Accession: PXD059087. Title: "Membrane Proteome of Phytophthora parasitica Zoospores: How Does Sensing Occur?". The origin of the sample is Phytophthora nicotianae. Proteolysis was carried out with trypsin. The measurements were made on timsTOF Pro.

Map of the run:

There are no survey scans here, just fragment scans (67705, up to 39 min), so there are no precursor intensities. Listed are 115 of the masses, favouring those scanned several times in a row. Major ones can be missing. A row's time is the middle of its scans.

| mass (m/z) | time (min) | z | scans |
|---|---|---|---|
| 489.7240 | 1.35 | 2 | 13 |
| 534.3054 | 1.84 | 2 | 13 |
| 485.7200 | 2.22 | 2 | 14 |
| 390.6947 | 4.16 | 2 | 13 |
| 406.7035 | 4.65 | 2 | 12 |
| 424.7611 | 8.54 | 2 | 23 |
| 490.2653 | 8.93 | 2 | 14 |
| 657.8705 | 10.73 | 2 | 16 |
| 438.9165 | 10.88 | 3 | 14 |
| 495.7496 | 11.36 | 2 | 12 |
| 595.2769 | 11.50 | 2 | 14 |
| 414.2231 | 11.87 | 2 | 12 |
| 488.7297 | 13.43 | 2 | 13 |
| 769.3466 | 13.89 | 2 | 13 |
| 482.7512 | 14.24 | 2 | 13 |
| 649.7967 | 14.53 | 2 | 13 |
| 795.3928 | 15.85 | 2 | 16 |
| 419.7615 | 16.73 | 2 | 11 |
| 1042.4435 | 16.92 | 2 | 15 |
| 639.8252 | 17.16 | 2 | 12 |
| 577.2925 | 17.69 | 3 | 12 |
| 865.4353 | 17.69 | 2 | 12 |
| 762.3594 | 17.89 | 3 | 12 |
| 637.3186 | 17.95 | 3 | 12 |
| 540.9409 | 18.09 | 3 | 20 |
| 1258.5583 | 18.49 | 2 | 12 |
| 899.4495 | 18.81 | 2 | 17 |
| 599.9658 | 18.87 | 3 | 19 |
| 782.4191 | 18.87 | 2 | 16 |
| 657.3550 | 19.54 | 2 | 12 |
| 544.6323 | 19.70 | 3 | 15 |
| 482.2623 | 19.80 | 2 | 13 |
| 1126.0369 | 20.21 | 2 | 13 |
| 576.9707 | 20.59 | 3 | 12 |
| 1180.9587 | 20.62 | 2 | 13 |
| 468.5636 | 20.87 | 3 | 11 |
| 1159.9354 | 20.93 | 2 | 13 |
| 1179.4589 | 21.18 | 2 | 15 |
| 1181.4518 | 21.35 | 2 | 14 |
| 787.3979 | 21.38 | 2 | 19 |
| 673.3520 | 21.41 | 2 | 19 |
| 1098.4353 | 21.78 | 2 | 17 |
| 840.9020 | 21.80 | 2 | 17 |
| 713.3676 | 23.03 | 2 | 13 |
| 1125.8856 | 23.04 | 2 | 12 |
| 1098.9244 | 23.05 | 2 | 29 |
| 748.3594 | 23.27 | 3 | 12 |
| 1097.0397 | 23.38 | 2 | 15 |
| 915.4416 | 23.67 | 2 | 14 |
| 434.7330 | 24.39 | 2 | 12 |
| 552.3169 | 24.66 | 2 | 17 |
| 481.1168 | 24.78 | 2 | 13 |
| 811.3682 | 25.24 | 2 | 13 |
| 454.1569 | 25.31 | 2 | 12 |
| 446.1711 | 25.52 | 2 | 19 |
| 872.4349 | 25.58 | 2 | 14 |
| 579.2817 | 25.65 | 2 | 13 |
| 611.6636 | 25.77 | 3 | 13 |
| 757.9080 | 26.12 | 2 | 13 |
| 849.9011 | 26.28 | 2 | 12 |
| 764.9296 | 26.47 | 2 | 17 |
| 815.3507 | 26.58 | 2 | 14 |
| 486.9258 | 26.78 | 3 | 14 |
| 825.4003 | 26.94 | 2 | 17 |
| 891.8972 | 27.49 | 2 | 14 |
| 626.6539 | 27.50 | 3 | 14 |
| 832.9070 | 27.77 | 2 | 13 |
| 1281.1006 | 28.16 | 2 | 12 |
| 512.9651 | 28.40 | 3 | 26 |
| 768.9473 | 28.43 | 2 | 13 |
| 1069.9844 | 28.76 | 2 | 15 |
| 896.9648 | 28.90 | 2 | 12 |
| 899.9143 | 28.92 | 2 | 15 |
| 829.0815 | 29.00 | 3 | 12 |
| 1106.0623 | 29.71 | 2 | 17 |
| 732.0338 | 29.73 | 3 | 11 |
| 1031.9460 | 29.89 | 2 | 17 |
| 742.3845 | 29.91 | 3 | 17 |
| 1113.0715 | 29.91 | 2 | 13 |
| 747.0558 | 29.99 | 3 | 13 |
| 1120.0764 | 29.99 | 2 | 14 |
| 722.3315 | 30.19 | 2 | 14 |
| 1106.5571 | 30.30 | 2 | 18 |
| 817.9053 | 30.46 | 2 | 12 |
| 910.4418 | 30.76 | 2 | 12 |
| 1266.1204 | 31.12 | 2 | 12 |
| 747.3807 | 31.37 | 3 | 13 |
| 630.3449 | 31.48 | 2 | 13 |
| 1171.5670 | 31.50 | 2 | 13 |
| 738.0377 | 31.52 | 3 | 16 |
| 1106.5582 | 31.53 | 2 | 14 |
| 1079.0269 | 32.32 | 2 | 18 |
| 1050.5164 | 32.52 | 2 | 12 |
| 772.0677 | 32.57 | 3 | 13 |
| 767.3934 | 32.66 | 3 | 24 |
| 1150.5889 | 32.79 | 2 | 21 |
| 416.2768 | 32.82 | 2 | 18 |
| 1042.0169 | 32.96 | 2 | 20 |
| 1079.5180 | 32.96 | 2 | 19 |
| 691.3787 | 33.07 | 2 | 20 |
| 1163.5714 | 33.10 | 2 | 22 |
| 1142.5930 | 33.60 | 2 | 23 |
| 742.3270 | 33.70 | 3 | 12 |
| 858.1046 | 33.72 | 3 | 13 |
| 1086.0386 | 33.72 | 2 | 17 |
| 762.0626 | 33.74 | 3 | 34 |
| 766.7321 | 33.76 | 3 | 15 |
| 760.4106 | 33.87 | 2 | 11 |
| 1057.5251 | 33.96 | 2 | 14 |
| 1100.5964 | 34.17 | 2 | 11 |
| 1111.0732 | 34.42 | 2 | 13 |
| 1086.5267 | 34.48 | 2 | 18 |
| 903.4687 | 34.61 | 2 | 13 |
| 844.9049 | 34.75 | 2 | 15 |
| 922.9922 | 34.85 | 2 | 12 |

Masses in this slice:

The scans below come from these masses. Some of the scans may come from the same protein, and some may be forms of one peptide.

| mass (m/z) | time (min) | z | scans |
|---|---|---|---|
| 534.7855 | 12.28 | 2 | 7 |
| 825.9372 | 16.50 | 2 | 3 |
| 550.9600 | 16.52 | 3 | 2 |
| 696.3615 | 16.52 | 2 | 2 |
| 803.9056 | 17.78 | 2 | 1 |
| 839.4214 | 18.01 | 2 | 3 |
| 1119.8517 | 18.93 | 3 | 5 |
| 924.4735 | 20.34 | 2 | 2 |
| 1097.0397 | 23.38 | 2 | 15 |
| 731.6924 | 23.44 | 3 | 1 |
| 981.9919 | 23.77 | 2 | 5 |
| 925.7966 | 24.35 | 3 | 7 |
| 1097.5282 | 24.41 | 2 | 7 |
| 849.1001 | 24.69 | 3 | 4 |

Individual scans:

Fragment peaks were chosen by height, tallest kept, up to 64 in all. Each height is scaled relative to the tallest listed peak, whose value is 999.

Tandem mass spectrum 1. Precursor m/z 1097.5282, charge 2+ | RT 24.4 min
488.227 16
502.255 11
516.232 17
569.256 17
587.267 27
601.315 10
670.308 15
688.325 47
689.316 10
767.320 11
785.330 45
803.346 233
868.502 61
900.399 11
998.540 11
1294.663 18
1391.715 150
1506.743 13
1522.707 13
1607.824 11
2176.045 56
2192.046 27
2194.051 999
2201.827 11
Candidates: {"TEDVAATN[+0.9840]PPEAEPVAVEEPK": 0.90}
Fragment ions: prec = 2194.051 | b8 = 803.346 | y13 = 1391.715 | b7 = 688.325 | b8-H2O = 785.330 | b6 = 587.267 | y12 = 1294.663 | b5 = 516.232 | b6-H2O = 569.256 | b7-H2O = 670.308 | y14 = 1506.743 | b15 = 1522.707 | y4 = 502.255 | b9 = 900.399 | y5 = 601.315

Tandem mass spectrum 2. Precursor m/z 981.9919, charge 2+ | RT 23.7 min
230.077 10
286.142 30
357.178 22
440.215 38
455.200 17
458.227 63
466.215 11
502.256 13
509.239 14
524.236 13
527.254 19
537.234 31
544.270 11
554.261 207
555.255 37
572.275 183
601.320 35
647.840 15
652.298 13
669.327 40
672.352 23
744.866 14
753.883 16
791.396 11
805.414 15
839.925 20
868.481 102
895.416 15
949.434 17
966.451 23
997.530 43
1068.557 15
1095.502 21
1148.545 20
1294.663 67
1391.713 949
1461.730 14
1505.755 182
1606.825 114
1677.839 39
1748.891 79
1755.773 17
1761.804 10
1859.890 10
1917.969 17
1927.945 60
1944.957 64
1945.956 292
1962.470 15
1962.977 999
Relative to scan 1, this peptide measures about 231.07 Da lighter. The peaks in common include that scan's y4, y5, y12 and y13. Shifted by that mass: scan 1's b8 to 572.275 (b6 here), b9 to 669.327 (b7 here).
Candidates: {"DVAATNPPEAEPVAVEEPK": 0.99}
Fragment ions: prec = 1962.977 | y13 = 1391.713 | b6-H2O = 554.261 | b6 = 572.275 | y14 = 1505.755 | y15 = 1606.825 | y8 = 868.481 | y17 = 1748.891 | y12 = 1294.663 | b5 = 458.227 | y9 = 997.530 | b7 = 669.327 | y16 = 1677.839 | b5-H2O = 440.215 | b6-NH3 = 555.255 | y5 = 601.320 | b3 = 286.142 | b10 = 966.451 | y6 = 672.352 | b4 = 357.178 | b11 = 1095.502 | b10-NH3 = 949.434 | y12++ = 647.840 | b9 = 895.416 | y10 = 1068.557 | y14-NH3++ = 744.866 | b15 = 1461.730 | y4 = 502.256 | int(PPEAE) = 524.236 | b7-NH3 = 652.298

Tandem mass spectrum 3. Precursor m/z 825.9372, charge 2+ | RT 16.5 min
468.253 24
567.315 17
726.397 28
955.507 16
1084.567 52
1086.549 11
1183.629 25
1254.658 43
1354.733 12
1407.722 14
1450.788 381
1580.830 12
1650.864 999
Candidates: {"AEPVAVEEPKVEEPK": 0.90}
Fragment ions: prec = 1650.864 | y13 = 1450.788 | y9 = 1084.567 | y11 = 1254.658 | y10 = 1183.629 | b5 = 468.253 | b6 = 567.315 | y8 = 955.507 | b13 = 1407.722

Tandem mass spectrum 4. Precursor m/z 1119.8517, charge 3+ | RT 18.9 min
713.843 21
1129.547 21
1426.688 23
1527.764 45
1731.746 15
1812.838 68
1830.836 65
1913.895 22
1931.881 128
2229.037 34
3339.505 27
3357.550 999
Candidates: {"VEEPKAEETEETEETVTPAEPEAETSAEPAK": 0.60, "something else": 0.40}
Fragment ions: prec = 3357.550 | b17 = 1931.881 | b16-H2O = 1812.838 | b16 = 1830.836 | b20 = 2229.037 | y14 = 1426.688 | b17-H2O = 1913.895 | y14++ = 713.843 | y11 = 1129.547 | b15 = 1731.746

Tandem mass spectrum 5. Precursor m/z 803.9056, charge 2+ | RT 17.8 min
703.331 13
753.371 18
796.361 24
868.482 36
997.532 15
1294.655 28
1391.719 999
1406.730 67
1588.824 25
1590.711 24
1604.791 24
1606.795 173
Against scan 2, the neutral mass is about 356.17 Da lighter. The peaks in common include that scan's y8, y9, y12 and y13.
Candidates: {"TNPPEAEPVAVEEPK": 0.90}
Fragment ions: y13 = 1391.719 | prec = 1606.795 | y8 = 868.482 | y12 = 1294.655 | y14++ = 753.371 | y9 = 997.532

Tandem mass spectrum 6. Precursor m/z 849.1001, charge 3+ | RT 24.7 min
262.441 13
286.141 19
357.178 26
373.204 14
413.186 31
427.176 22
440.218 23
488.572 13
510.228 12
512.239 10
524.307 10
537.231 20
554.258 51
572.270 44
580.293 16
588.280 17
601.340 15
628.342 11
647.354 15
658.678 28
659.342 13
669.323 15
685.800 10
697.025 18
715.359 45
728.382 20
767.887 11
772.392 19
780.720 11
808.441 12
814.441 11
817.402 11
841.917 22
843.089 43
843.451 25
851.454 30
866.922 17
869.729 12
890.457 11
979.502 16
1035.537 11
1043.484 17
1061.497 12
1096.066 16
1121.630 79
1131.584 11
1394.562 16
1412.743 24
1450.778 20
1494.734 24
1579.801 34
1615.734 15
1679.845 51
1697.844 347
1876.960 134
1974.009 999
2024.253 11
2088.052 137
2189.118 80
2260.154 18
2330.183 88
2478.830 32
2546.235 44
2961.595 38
Against scan 2, the neutral mass is about 582.31 Da heavier. Recurring here: that scan's b3, b4, b6 and b7. Shifted by that mass: scan 2's y8 to 1450.778 (y13 here), y12 to 1876.960 (y17 here), y13 to 1974.009 (y18 here), y14 to 2088.052 (y19 here), y15 to 2189.118 (y20 here).
Candidates: {"DVAATNPPEAEPVAVEEPKVEEPK": 0.90}
Fragment ions: y18 = 1974.009 | y19 = 2088.052 | y17 = 1876.960 | y20 = 2189.118 | b6-H2O = 554.258 | b6 = 572.270 | prec-H2O+++ = 843.089 | b4 = 357.178 | b5-H2O = 440.218 | y13 = 1450.778 | b3 = 286.141 | y21 = 2260.154 | b7 = 669.323 | y3 = 373.204 | y19-H2O++ = 1035.537 | y16++ = 890.457

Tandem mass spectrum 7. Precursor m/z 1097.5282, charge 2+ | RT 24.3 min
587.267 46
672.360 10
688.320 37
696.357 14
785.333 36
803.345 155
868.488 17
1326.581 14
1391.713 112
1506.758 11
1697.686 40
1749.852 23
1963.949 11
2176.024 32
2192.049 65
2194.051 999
The same precursor as scan 1 and at about the same time. The peaks in common include scan 1's b6, b7, b8, y13 and y14.
Candidates: {"TEDVAATN[+0.9840]PPEAEPVAVEEPK": 0.90}
Fragment ions: prec = 2194.051 | b8 = 803.345 | y13 = 1391.713 | b6 = 587.267 | b7 = 688.320 | b8-H2O = 785.333 | y17 = 1749.852 | y8 = 868.488 | y13++ = 696.357 | b13 = 1326.581 | y19 = 1963.949 | y14 = 1506.758 | y6 = 672.360

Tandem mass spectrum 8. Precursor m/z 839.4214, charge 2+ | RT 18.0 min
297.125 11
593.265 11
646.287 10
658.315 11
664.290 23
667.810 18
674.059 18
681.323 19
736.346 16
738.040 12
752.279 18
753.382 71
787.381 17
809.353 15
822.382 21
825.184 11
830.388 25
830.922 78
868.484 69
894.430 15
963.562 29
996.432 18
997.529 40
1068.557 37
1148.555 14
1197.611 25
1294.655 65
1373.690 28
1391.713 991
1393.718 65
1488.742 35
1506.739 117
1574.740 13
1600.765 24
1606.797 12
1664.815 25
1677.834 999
Compared with scan 5, the neutral mass is about 71.03 Da heavier. Shared peaks include that scan's y8, y9, y12, y13 and y14++.
Candidates: {"ATNPPEAEPVAVEEPK": 0.99}
Fragment ions: prec = 1677.834 | y13 = 1391.713 | prec-NH3++ = 830.922 | y14++ = 753.382 | y8 = 868.484 | y12 = 1294.655 | y9 = 997.529 | y10 = 1068.557 | y14-NH3 = 1488.742 | y13-H2O = 1373.690 | y11 = 1197.611 | b7-NH3 = 664.290 | b7 = 681.323 | y15 = 1606.797 | b6-NH3 = 593.265

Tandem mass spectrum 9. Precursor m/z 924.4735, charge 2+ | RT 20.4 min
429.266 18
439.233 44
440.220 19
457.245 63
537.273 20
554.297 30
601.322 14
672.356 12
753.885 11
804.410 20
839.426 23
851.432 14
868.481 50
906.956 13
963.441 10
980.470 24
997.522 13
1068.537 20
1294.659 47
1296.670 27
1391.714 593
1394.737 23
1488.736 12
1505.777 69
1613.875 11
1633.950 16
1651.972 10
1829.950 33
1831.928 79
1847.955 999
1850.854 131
Relative to scan 2, this peptide measures about 115.04 Da lighter. The peaks in common include scan 2's y5, y6, y8, y9, y12, y13 and y14. Moved by the same mass: scan 2's b6 to 457.245 (b5 here), b7 to 554.297 (b6 here), b10 to 851.432 (b9 here), b11 to 980.470 (b10 here).
Candidates: {"VAATNPPEAEPVAVEEPK": 0.99}
Fragment ions: prec = 1847.955 | y13 = 1391.714 | y14 = 1505.777 | b5 = 457.245 | y8 = 868.481 | y12 = 1294.659 | b5-H2O = 439.233 | b6 = 554.297 | b10 = 980.470 | y16++ = 839.426 | b6-NH3 = 537.273 | b5-NH3 = 440.220 | b9 = 851.432 | y5 = 601.322 | y9 = 997.522 | y14-NH3 = 1488.736 | y6 = 672.356 | b10-NH3 = 963.441

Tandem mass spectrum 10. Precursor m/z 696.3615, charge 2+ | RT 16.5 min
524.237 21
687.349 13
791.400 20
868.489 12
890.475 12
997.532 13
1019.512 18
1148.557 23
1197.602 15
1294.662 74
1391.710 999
Compared with scan 5, this peptide measures about 215.09 Da lighter. Shared peaks include scan 5's y8, y9 and y12.
Candidates: {"PPEAEPVAVEEPK": 0.99}
Fragment ions: prec = 1391.710 | y12 = 1294.662 | b11 = 1148.557 | b5 = 524.237 | b8 = 791.400 | b10 = 1019.512 | y11 = 1197.602 | y9 = 997.532 | prec-H2O++ = 687.349 | y8 = 868.489 | b9 = 890.475

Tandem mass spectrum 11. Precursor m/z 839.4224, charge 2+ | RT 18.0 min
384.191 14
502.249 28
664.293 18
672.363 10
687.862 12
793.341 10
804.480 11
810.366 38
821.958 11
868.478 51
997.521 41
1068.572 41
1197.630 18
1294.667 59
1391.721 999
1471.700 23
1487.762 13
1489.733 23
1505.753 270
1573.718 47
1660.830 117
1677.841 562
Same precursor as scan 8 and at about the same time. Recurring here: scan 8's y8, y9, y10, y11, y12 and y13.
Candidates: {"ATNPPEAEPVAVEEPK": 0.99}
Fragment ions: y13 = 1391.721 | prec = 1677.841 | y14 = 1505.753 | y12 = 1294.667 | y8 = 868.478 | y9 = 997.521 | y10 = 1068.572 | b8 = 810.366 | y4 = 502.249 | b7-NH3 = 664.293 | y11 = 1197.630 | b4 = 384.191 | y14-H2O = 1487.762 | b8-NH3 = 793.341 | y6 = 672.363

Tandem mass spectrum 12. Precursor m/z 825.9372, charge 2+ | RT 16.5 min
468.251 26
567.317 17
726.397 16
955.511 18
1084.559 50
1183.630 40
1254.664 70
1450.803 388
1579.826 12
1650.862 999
The same precursor as scan 3 and at about the same time. The peaks in common include scan 3's b5, b6, y8, y9, y10, y11 and y13.
Candidates: {"AEPVAVEEPKVEEPK": 0.90}
Fragment ions: prec = 1650.862 | y13 = 1450.803 | y11 = 1254.664 | y9 = 1084.559 | y10 = 1183.630 | b5 = 468.251 | y8 = 955.511 | b6 = 567.317 | y14 = 1579.826

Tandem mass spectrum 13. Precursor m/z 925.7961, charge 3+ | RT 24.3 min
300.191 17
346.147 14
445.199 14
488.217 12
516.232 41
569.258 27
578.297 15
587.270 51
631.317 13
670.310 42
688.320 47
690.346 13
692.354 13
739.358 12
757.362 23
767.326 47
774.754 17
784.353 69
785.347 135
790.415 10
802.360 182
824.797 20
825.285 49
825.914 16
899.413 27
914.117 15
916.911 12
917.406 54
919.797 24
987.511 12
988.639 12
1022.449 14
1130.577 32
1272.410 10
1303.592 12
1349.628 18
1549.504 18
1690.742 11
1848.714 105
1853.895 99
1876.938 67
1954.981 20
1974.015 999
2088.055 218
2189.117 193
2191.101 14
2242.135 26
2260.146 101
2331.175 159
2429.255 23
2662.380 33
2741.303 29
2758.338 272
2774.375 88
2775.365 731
Compared with scan 6, this peptide measures about 230.09 Da heavier. Shared peaks include scan 6's y18, y19, y20 and y21. Shifted by that mass: that scan's b3 to 516.232 (b5 here), b4 to 587.270 (b6 here), b6 to 802.360 (b8 here), b7 to 899.413 (b9 here).
Candidates: {"TEDVAATNPPEAEPVAVEEPKVEEPK": 0.90}
Fragment ions: y18 = 1974.015 | prec = 2775.365 | y19 = 2088.055 | y20 = 2189.117 | b8 = 802.360 | y22 = 2331.175 | y21 = 2260.146 | b8-H2O = 784.353 | b6 = 587.270 | b7 = 688.320 | b7-H2O = 670.310 | b5 = 516.232 | y21++ = 1130.577 | b9 = 899.413 | b6-H2O = 569.258 | y21-H2O = 2242.135 | prec-H2O+++ = 919.797 | b4 = 445.199 | y18++ = 987.511 | y14++ = 790.415

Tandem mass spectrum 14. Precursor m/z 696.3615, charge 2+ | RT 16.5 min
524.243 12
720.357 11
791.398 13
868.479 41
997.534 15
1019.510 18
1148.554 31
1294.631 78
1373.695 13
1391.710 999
The same precursor as scan 10 and at about the same time. The peaks in common include that scan's b5, b8, b10, b11, y8 and y9.
Candidates: {"PPEAEPVAVEEPK": 0.99}
Fragment ions: prec = 1391.710 | y12 = 1294.631 | y8 = 868.479 | b11 = 1148.554 | b10 = 1019.510 | y9 = 997.534 | b8 = 791.398 | b5 = 524.243 | b7 = 720.357

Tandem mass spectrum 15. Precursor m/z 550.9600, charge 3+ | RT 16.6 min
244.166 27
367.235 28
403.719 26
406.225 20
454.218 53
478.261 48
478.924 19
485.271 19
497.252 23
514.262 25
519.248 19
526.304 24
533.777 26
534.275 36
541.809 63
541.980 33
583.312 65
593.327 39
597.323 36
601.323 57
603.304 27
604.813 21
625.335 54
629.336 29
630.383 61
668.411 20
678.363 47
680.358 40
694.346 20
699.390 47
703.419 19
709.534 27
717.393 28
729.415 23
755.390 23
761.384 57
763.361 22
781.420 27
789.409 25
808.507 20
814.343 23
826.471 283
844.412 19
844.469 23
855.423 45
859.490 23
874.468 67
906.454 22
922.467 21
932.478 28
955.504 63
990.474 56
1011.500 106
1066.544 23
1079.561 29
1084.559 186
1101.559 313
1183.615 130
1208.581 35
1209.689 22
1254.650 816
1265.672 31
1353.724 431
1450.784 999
Same neutral mass as scan 3, at another charge and at about the same time. Recurring here: that scan's y8, y9, y10, y11 and y13.
Candidates: {"AEPVAVEEPKVEEPK": 0.99}
Fragment ions: y13 = 1450.784 | y11 = 1254.650 | y12 = 1353.724 | y7 = 826.471 | y9 = 1084.559 | y10 = 1183.615 | y5-H2O = 583.312 | y8 = 955.504 | y5 = 601.323 | y8++ = 478.261 | y9-NH3++ = 534.275 | y13-NH3++ = 717.393 | int(PVAV) = 367.235 | y14-H2O++ = 781.420 | y2 = 244.166 | y9-H2O++ = 533.777 | y9-H2O = 1066.544 | y6 = 729.415 | b9 = 922.467

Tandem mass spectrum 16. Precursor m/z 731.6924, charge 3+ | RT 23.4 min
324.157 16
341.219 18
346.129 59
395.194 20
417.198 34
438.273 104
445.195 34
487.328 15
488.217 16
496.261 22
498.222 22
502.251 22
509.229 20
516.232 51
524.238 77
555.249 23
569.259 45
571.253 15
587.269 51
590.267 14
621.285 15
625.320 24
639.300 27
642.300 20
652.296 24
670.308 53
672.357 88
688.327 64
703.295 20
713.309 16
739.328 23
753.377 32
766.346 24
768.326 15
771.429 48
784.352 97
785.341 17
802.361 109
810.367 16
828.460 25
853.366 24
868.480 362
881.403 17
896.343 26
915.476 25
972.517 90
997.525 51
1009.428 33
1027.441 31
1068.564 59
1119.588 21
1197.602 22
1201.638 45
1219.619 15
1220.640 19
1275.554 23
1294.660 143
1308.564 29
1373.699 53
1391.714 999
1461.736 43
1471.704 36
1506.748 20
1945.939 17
Compared with scan 1, the neutral mass is about 0.99 Da lighter. The peaks in common include that scan's b5, b6, y4, y12 and y13. Shifted by that mass: scan 1's b8 to 802.361.
Candidates: {"TEDVAATNPPEAEPVAVEEPK": 0.99}
Fragment ions: y13 = 1391.714 | y8 = 868.480 | y12 = 1294.660 | b8 = 802.361 | b8-H2O = 784.352 | y6 = 672.357 | int(PPEAE) = 524.238 | b3 = 346.129 | y10 = 1068.564 | b7-H2O = 670.308 | y13-H2O = 1373.699 | y9 = 997.525 | b5 = 516.232 | b6 = 587.269 | y7 = 771.429 | b6-H2O = 569.259 | b4 = 445.195 | a4 = 417.198 | y14++ = 753.377 | b13-NH3 = 1308.564 | y18-H2O++ = 915.476 | int(PVAVEE) = 625.320 | y11 = 1197.602 | y4 = 502.251 | b5-H2O = 498.222 | int(PPEA) = 395.194 | b9-H2O = 881.403 | b8-NH3 = 785.341 | y19-NH3 = 1945.939 | int(PPE) = 324.157

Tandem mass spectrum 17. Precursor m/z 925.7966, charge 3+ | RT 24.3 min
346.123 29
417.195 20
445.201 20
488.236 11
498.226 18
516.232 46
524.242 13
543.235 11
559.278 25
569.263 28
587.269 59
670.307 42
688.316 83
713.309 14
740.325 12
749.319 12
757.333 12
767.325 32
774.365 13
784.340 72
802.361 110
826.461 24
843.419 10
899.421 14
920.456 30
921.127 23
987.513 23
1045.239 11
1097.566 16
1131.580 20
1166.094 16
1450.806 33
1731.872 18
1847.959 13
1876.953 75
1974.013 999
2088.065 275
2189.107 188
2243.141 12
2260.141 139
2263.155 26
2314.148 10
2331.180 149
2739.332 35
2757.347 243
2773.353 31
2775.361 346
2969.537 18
The same precursor as scan 13 and at about the same time. Shared peaks include scan 13's b8, b9, y18, y18++, y19, y20, y21 and y22.
Candidates: {"TEDVAATNPPEAEPVAVEEPKVEEPK": 0.90}
Fragment ions: y18 = 1974.013 | prec = 2775.361 | y19 = 2088.065 | y20 = 2189.107 | y22 = 2331.180 | y21 = 2260.141 | b8 = 802.361 | b7 = 688.316 | y17 = 1876.953 | b8-H2O = 784.340 | b6 = 587.269 | b5 = 516.232 | b7-H2O = 670.307 | b3 = 346.123 | b6-H2O = 569.263 | a6 = 559.278 | y7 = 826.461 | y18++ = 987.513 | b4 = 445.201 | b5-H2O = 498.226 | y22++ = 1166.094 | b9 = 899.421 | a8 = 774.365 | y21-NH3 = 2243.141 | a5 = 488.236 | y22-NH3 = 2314.148

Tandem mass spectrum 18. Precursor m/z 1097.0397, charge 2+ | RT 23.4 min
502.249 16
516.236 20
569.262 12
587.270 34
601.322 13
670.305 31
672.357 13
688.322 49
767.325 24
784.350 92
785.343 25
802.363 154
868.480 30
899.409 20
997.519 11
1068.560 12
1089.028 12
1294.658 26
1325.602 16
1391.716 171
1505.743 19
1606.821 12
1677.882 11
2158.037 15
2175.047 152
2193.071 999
Same neutral mass as scan 16, in a different charge state and at about the same time. Shared peaks include that scan's b8, y4, y6, y8, y9, y10, y12 and y13.
Candidates: {"TEDVAATNPPEAEPVAVEEPK": 0.99}
Fragment ions: prec = 2193.071 | y13 = 1391.716 | b8 = 802.363 | b8-H2O = 784.350 | b7 = 688.322 | b6 = 587.270 | b7-H2O = 670.305 | y8 = 868.480 | y12 = 1294.658 | b8-NH3 = 785.343 | b9 = 899.409 | b5 = 516.236 | y14 = 1505.743 | b13 = 1325.602 | y4 = 502.249 | y6 = 672.357 | y5 = 601.322 | b6-H2O = 569.262 | y10 = 1068.560 | y15 = 1606.821 | y9 = 997.519

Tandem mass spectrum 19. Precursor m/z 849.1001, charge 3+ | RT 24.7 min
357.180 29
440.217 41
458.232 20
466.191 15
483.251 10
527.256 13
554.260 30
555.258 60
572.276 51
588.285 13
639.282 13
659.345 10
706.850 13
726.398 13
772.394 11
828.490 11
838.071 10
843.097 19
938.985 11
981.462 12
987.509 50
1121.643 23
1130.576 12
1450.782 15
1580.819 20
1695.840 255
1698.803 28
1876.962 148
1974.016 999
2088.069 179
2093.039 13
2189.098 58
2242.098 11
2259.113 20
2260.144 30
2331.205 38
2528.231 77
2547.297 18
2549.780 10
The same precursor as scan 6 and at about the same time. Shared peaks include scan 6's b4, b6, y13, y17, y18, y19, y20 and y21.
Candidates: {"DVAATNPPEAEPVAVEEPKVEEPK": 0.90}
Fragment ions: y18 = 1974.016 | y19 = 2088.069 | y17 = 1876.962 | y20 = 2189.098 | b6 = 572.276 | y18++ = 987.509 | b5-H2O = 440.217 | y22 = 2331.205 | y21 = 2260.144 | b6-H2O = 554.260 | b4 = 357.180 | b5 = 458.232 | prec-H2O+++ = 843.097 | y13 = 1450.782 | y21++ = 1130.576 | y17++ = 938.985 | y21-H2O = 2242.098

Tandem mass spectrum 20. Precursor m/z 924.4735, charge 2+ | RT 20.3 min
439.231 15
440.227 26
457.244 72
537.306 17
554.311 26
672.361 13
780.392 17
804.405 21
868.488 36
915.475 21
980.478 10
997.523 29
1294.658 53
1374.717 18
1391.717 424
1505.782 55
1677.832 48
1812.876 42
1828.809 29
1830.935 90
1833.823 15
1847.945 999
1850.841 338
Same precursor as scan 9 and at about the same time. Recurring here: scan 9's b5, b10, y6, y8, y9, y12, y13 and y14.
Candidates: {"VAATNPPEAEPVAVEEPK": 0.90}
Fragment ions: prec = 1847.945 | y13 = 1391.717 | b5 = 457.244 | y14 = 1505.782 | y12 = 1294.658 | y16 = 1677.832 | y8 = 868.488 | y9 = 997.523 | prec-H2O++ = 915.475 | b8 = 780.392 | b5-H2O = 439.231 | y6 = 672.361 | b10 = 980.478

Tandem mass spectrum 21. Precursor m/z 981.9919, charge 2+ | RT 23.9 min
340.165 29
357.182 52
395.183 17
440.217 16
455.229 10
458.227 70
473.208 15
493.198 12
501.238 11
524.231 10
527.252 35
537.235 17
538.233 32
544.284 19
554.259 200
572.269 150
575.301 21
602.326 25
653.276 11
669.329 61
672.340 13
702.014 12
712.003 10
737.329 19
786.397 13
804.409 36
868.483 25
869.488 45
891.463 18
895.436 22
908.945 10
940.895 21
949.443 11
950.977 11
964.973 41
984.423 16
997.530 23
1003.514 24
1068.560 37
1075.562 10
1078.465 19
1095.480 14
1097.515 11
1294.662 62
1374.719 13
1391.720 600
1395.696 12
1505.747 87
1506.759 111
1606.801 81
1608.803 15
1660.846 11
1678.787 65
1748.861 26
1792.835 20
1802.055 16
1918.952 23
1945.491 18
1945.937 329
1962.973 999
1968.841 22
Same precursor as scan 2 and at about the same time. Recurring here: scan 2's y8, y9, y10, y12, y13, y14, y15 and y17.
Candidates: {"DVAATNPPEAEPVAVEEPK": 0.90}
Fragment ions: prec = 1962.973 | y13 = 1391.720 | b6-H2O = 554.259 | b6 = 572.269 | y14 13C = 1506.759 | y14 = 1505.747 | y15 = 1606.801 | b5 = 458.227 | y12 = 1294.662 | b7 = 669.329 | b4 = 357.182 | y10 = 1068.560 | y17 = 1748.861 | y8 = 868.483 | y9 = 997.530 | b9 = 895.436 | b11-NH3 = 1078.465 | b5-H2O = 440.217 | b11 = 1095.480 | b10-NH3 = 949.443 | y16-NH3 = 1660.846

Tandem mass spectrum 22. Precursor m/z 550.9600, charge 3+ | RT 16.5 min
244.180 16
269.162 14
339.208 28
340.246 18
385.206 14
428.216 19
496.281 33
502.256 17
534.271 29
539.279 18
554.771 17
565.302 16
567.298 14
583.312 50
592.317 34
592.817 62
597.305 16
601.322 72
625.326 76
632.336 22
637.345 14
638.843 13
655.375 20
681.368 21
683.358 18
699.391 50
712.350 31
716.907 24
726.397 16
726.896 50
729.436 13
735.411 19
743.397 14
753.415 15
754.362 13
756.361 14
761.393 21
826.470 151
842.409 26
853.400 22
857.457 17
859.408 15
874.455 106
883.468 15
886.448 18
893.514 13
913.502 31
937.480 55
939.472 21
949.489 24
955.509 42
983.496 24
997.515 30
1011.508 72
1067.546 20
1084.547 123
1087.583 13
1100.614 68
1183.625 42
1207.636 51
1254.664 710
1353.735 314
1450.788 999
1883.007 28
The same precursor as scan 15 and at about the same time. Shared peaks include scan 15's y5, y7, y8, y10, y11, y12 and y13.
Candidates: {"AEPVAVEEPKVEEPK": 0.99}
Fragment ions: y13 = 1450.788 | y11 = 1254.664 | y12 = 1353.735 | y7 = 826.470 | int(PVAVEE) = 625.326 | y5 = 601.322 | y5-H2O = 583.312 | y10 = 1183.625 | y8 = 955.509 | y10++ = 592.317 | int(PVAVE) = 496.281 | y9-NH3++ = 534.271 | y4 = 502.256

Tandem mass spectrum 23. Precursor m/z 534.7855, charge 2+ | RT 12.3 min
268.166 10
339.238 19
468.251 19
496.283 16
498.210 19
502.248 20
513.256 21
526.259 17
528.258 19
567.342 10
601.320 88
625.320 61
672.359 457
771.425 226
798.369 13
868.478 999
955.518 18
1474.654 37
Relative to scan 15, the neutral mass is about 582.30 Da lighter. Shared peaks include that scan's y5. Moved by the same mass: that scan's y9 to 502.248 (y4 here), y11 to 672.359 (y6 here), y12 to 771.425 (y7 here), y13 to 868.478 (y8 here).
Candidates: {"AEPVAVEEPK": 0.99}
Fragment ions: y8 = 868.478 | y6 = 672.359 | y7 = 771.425 | y5 = 601.320 | int(PVAVEE) = 625.320 | y4 = 502.248 | b5 = 468.251 | int(PVA) = 268.166

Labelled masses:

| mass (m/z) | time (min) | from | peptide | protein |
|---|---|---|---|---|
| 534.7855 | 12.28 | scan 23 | AEPVAVEEPK | PX domain-containing protein (W2M056) |
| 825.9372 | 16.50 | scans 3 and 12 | AEPVAVEEPKVEEPK | PX domain-containing protein (W2M056) |
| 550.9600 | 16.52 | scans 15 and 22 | AEPVAVEEPKVEEPK | PX domain-containing protein (W2M056) |
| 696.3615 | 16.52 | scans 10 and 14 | PPEAEPVAVEEPK | PX domain-containing protein (W2M056) |
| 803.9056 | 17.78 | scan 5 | TNPPEAEPVAVEEPK | PX domain-containing protein (W2M056) |
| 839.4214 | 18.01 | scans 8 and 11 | ATNPPEAEPVAVEEPK | PX domain-containing protein (W2M056) |
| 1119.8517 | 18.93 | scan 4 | VEEPKAEETEETEETVTPAEPEAETSAEPAK (uncertain) | PX domain-containing protein (W2M056), if the peptide is right |
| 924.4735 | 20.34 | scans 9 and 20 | VAATNPPEAEPVAVEEPK | PX domain-containing protein (W2M056) |
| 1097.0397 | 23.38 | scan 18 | TEDVAATNPPEAEPVAVEEPK | PX domain-containing protein (W2M056) |
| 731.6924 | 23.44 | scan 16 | TEDVAATNPPEAEPVAVEEPK | PX domain-containing protein (W2M056) |
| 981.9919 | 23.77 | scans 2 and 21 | DVAATNPPEAEPVAVEEPK | PX domain-containing protein (W2M056) |
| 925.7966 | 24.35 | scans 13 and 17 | TEDVAATNPPEAEPVAVEEPKVEEPK | PX domain-containing protein (W2M056) |
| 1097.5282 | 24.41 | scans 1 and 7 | TEDVAATN[+0.9840]PPEAEPVAVEEPK | PX domain-containing protein (W2M056) |
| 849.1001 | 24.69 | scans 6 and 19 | DVAATNPPEAEPVAVEEPKVEEPK | PX domain-containing protein (W2M056) |

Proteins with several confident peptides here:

- Scans 1, 2, 3, 5, 6, 7, 8, 9, 10, 11, 12, 13, 14, 15, 16, 17, 18, 19, 20, 21, 22 and 23: 10 peptides of PX domain-containing protein (L917_00637, W2M056). These scans cover residues 70-95 of its 222 residues. Scan 4 may belong here too.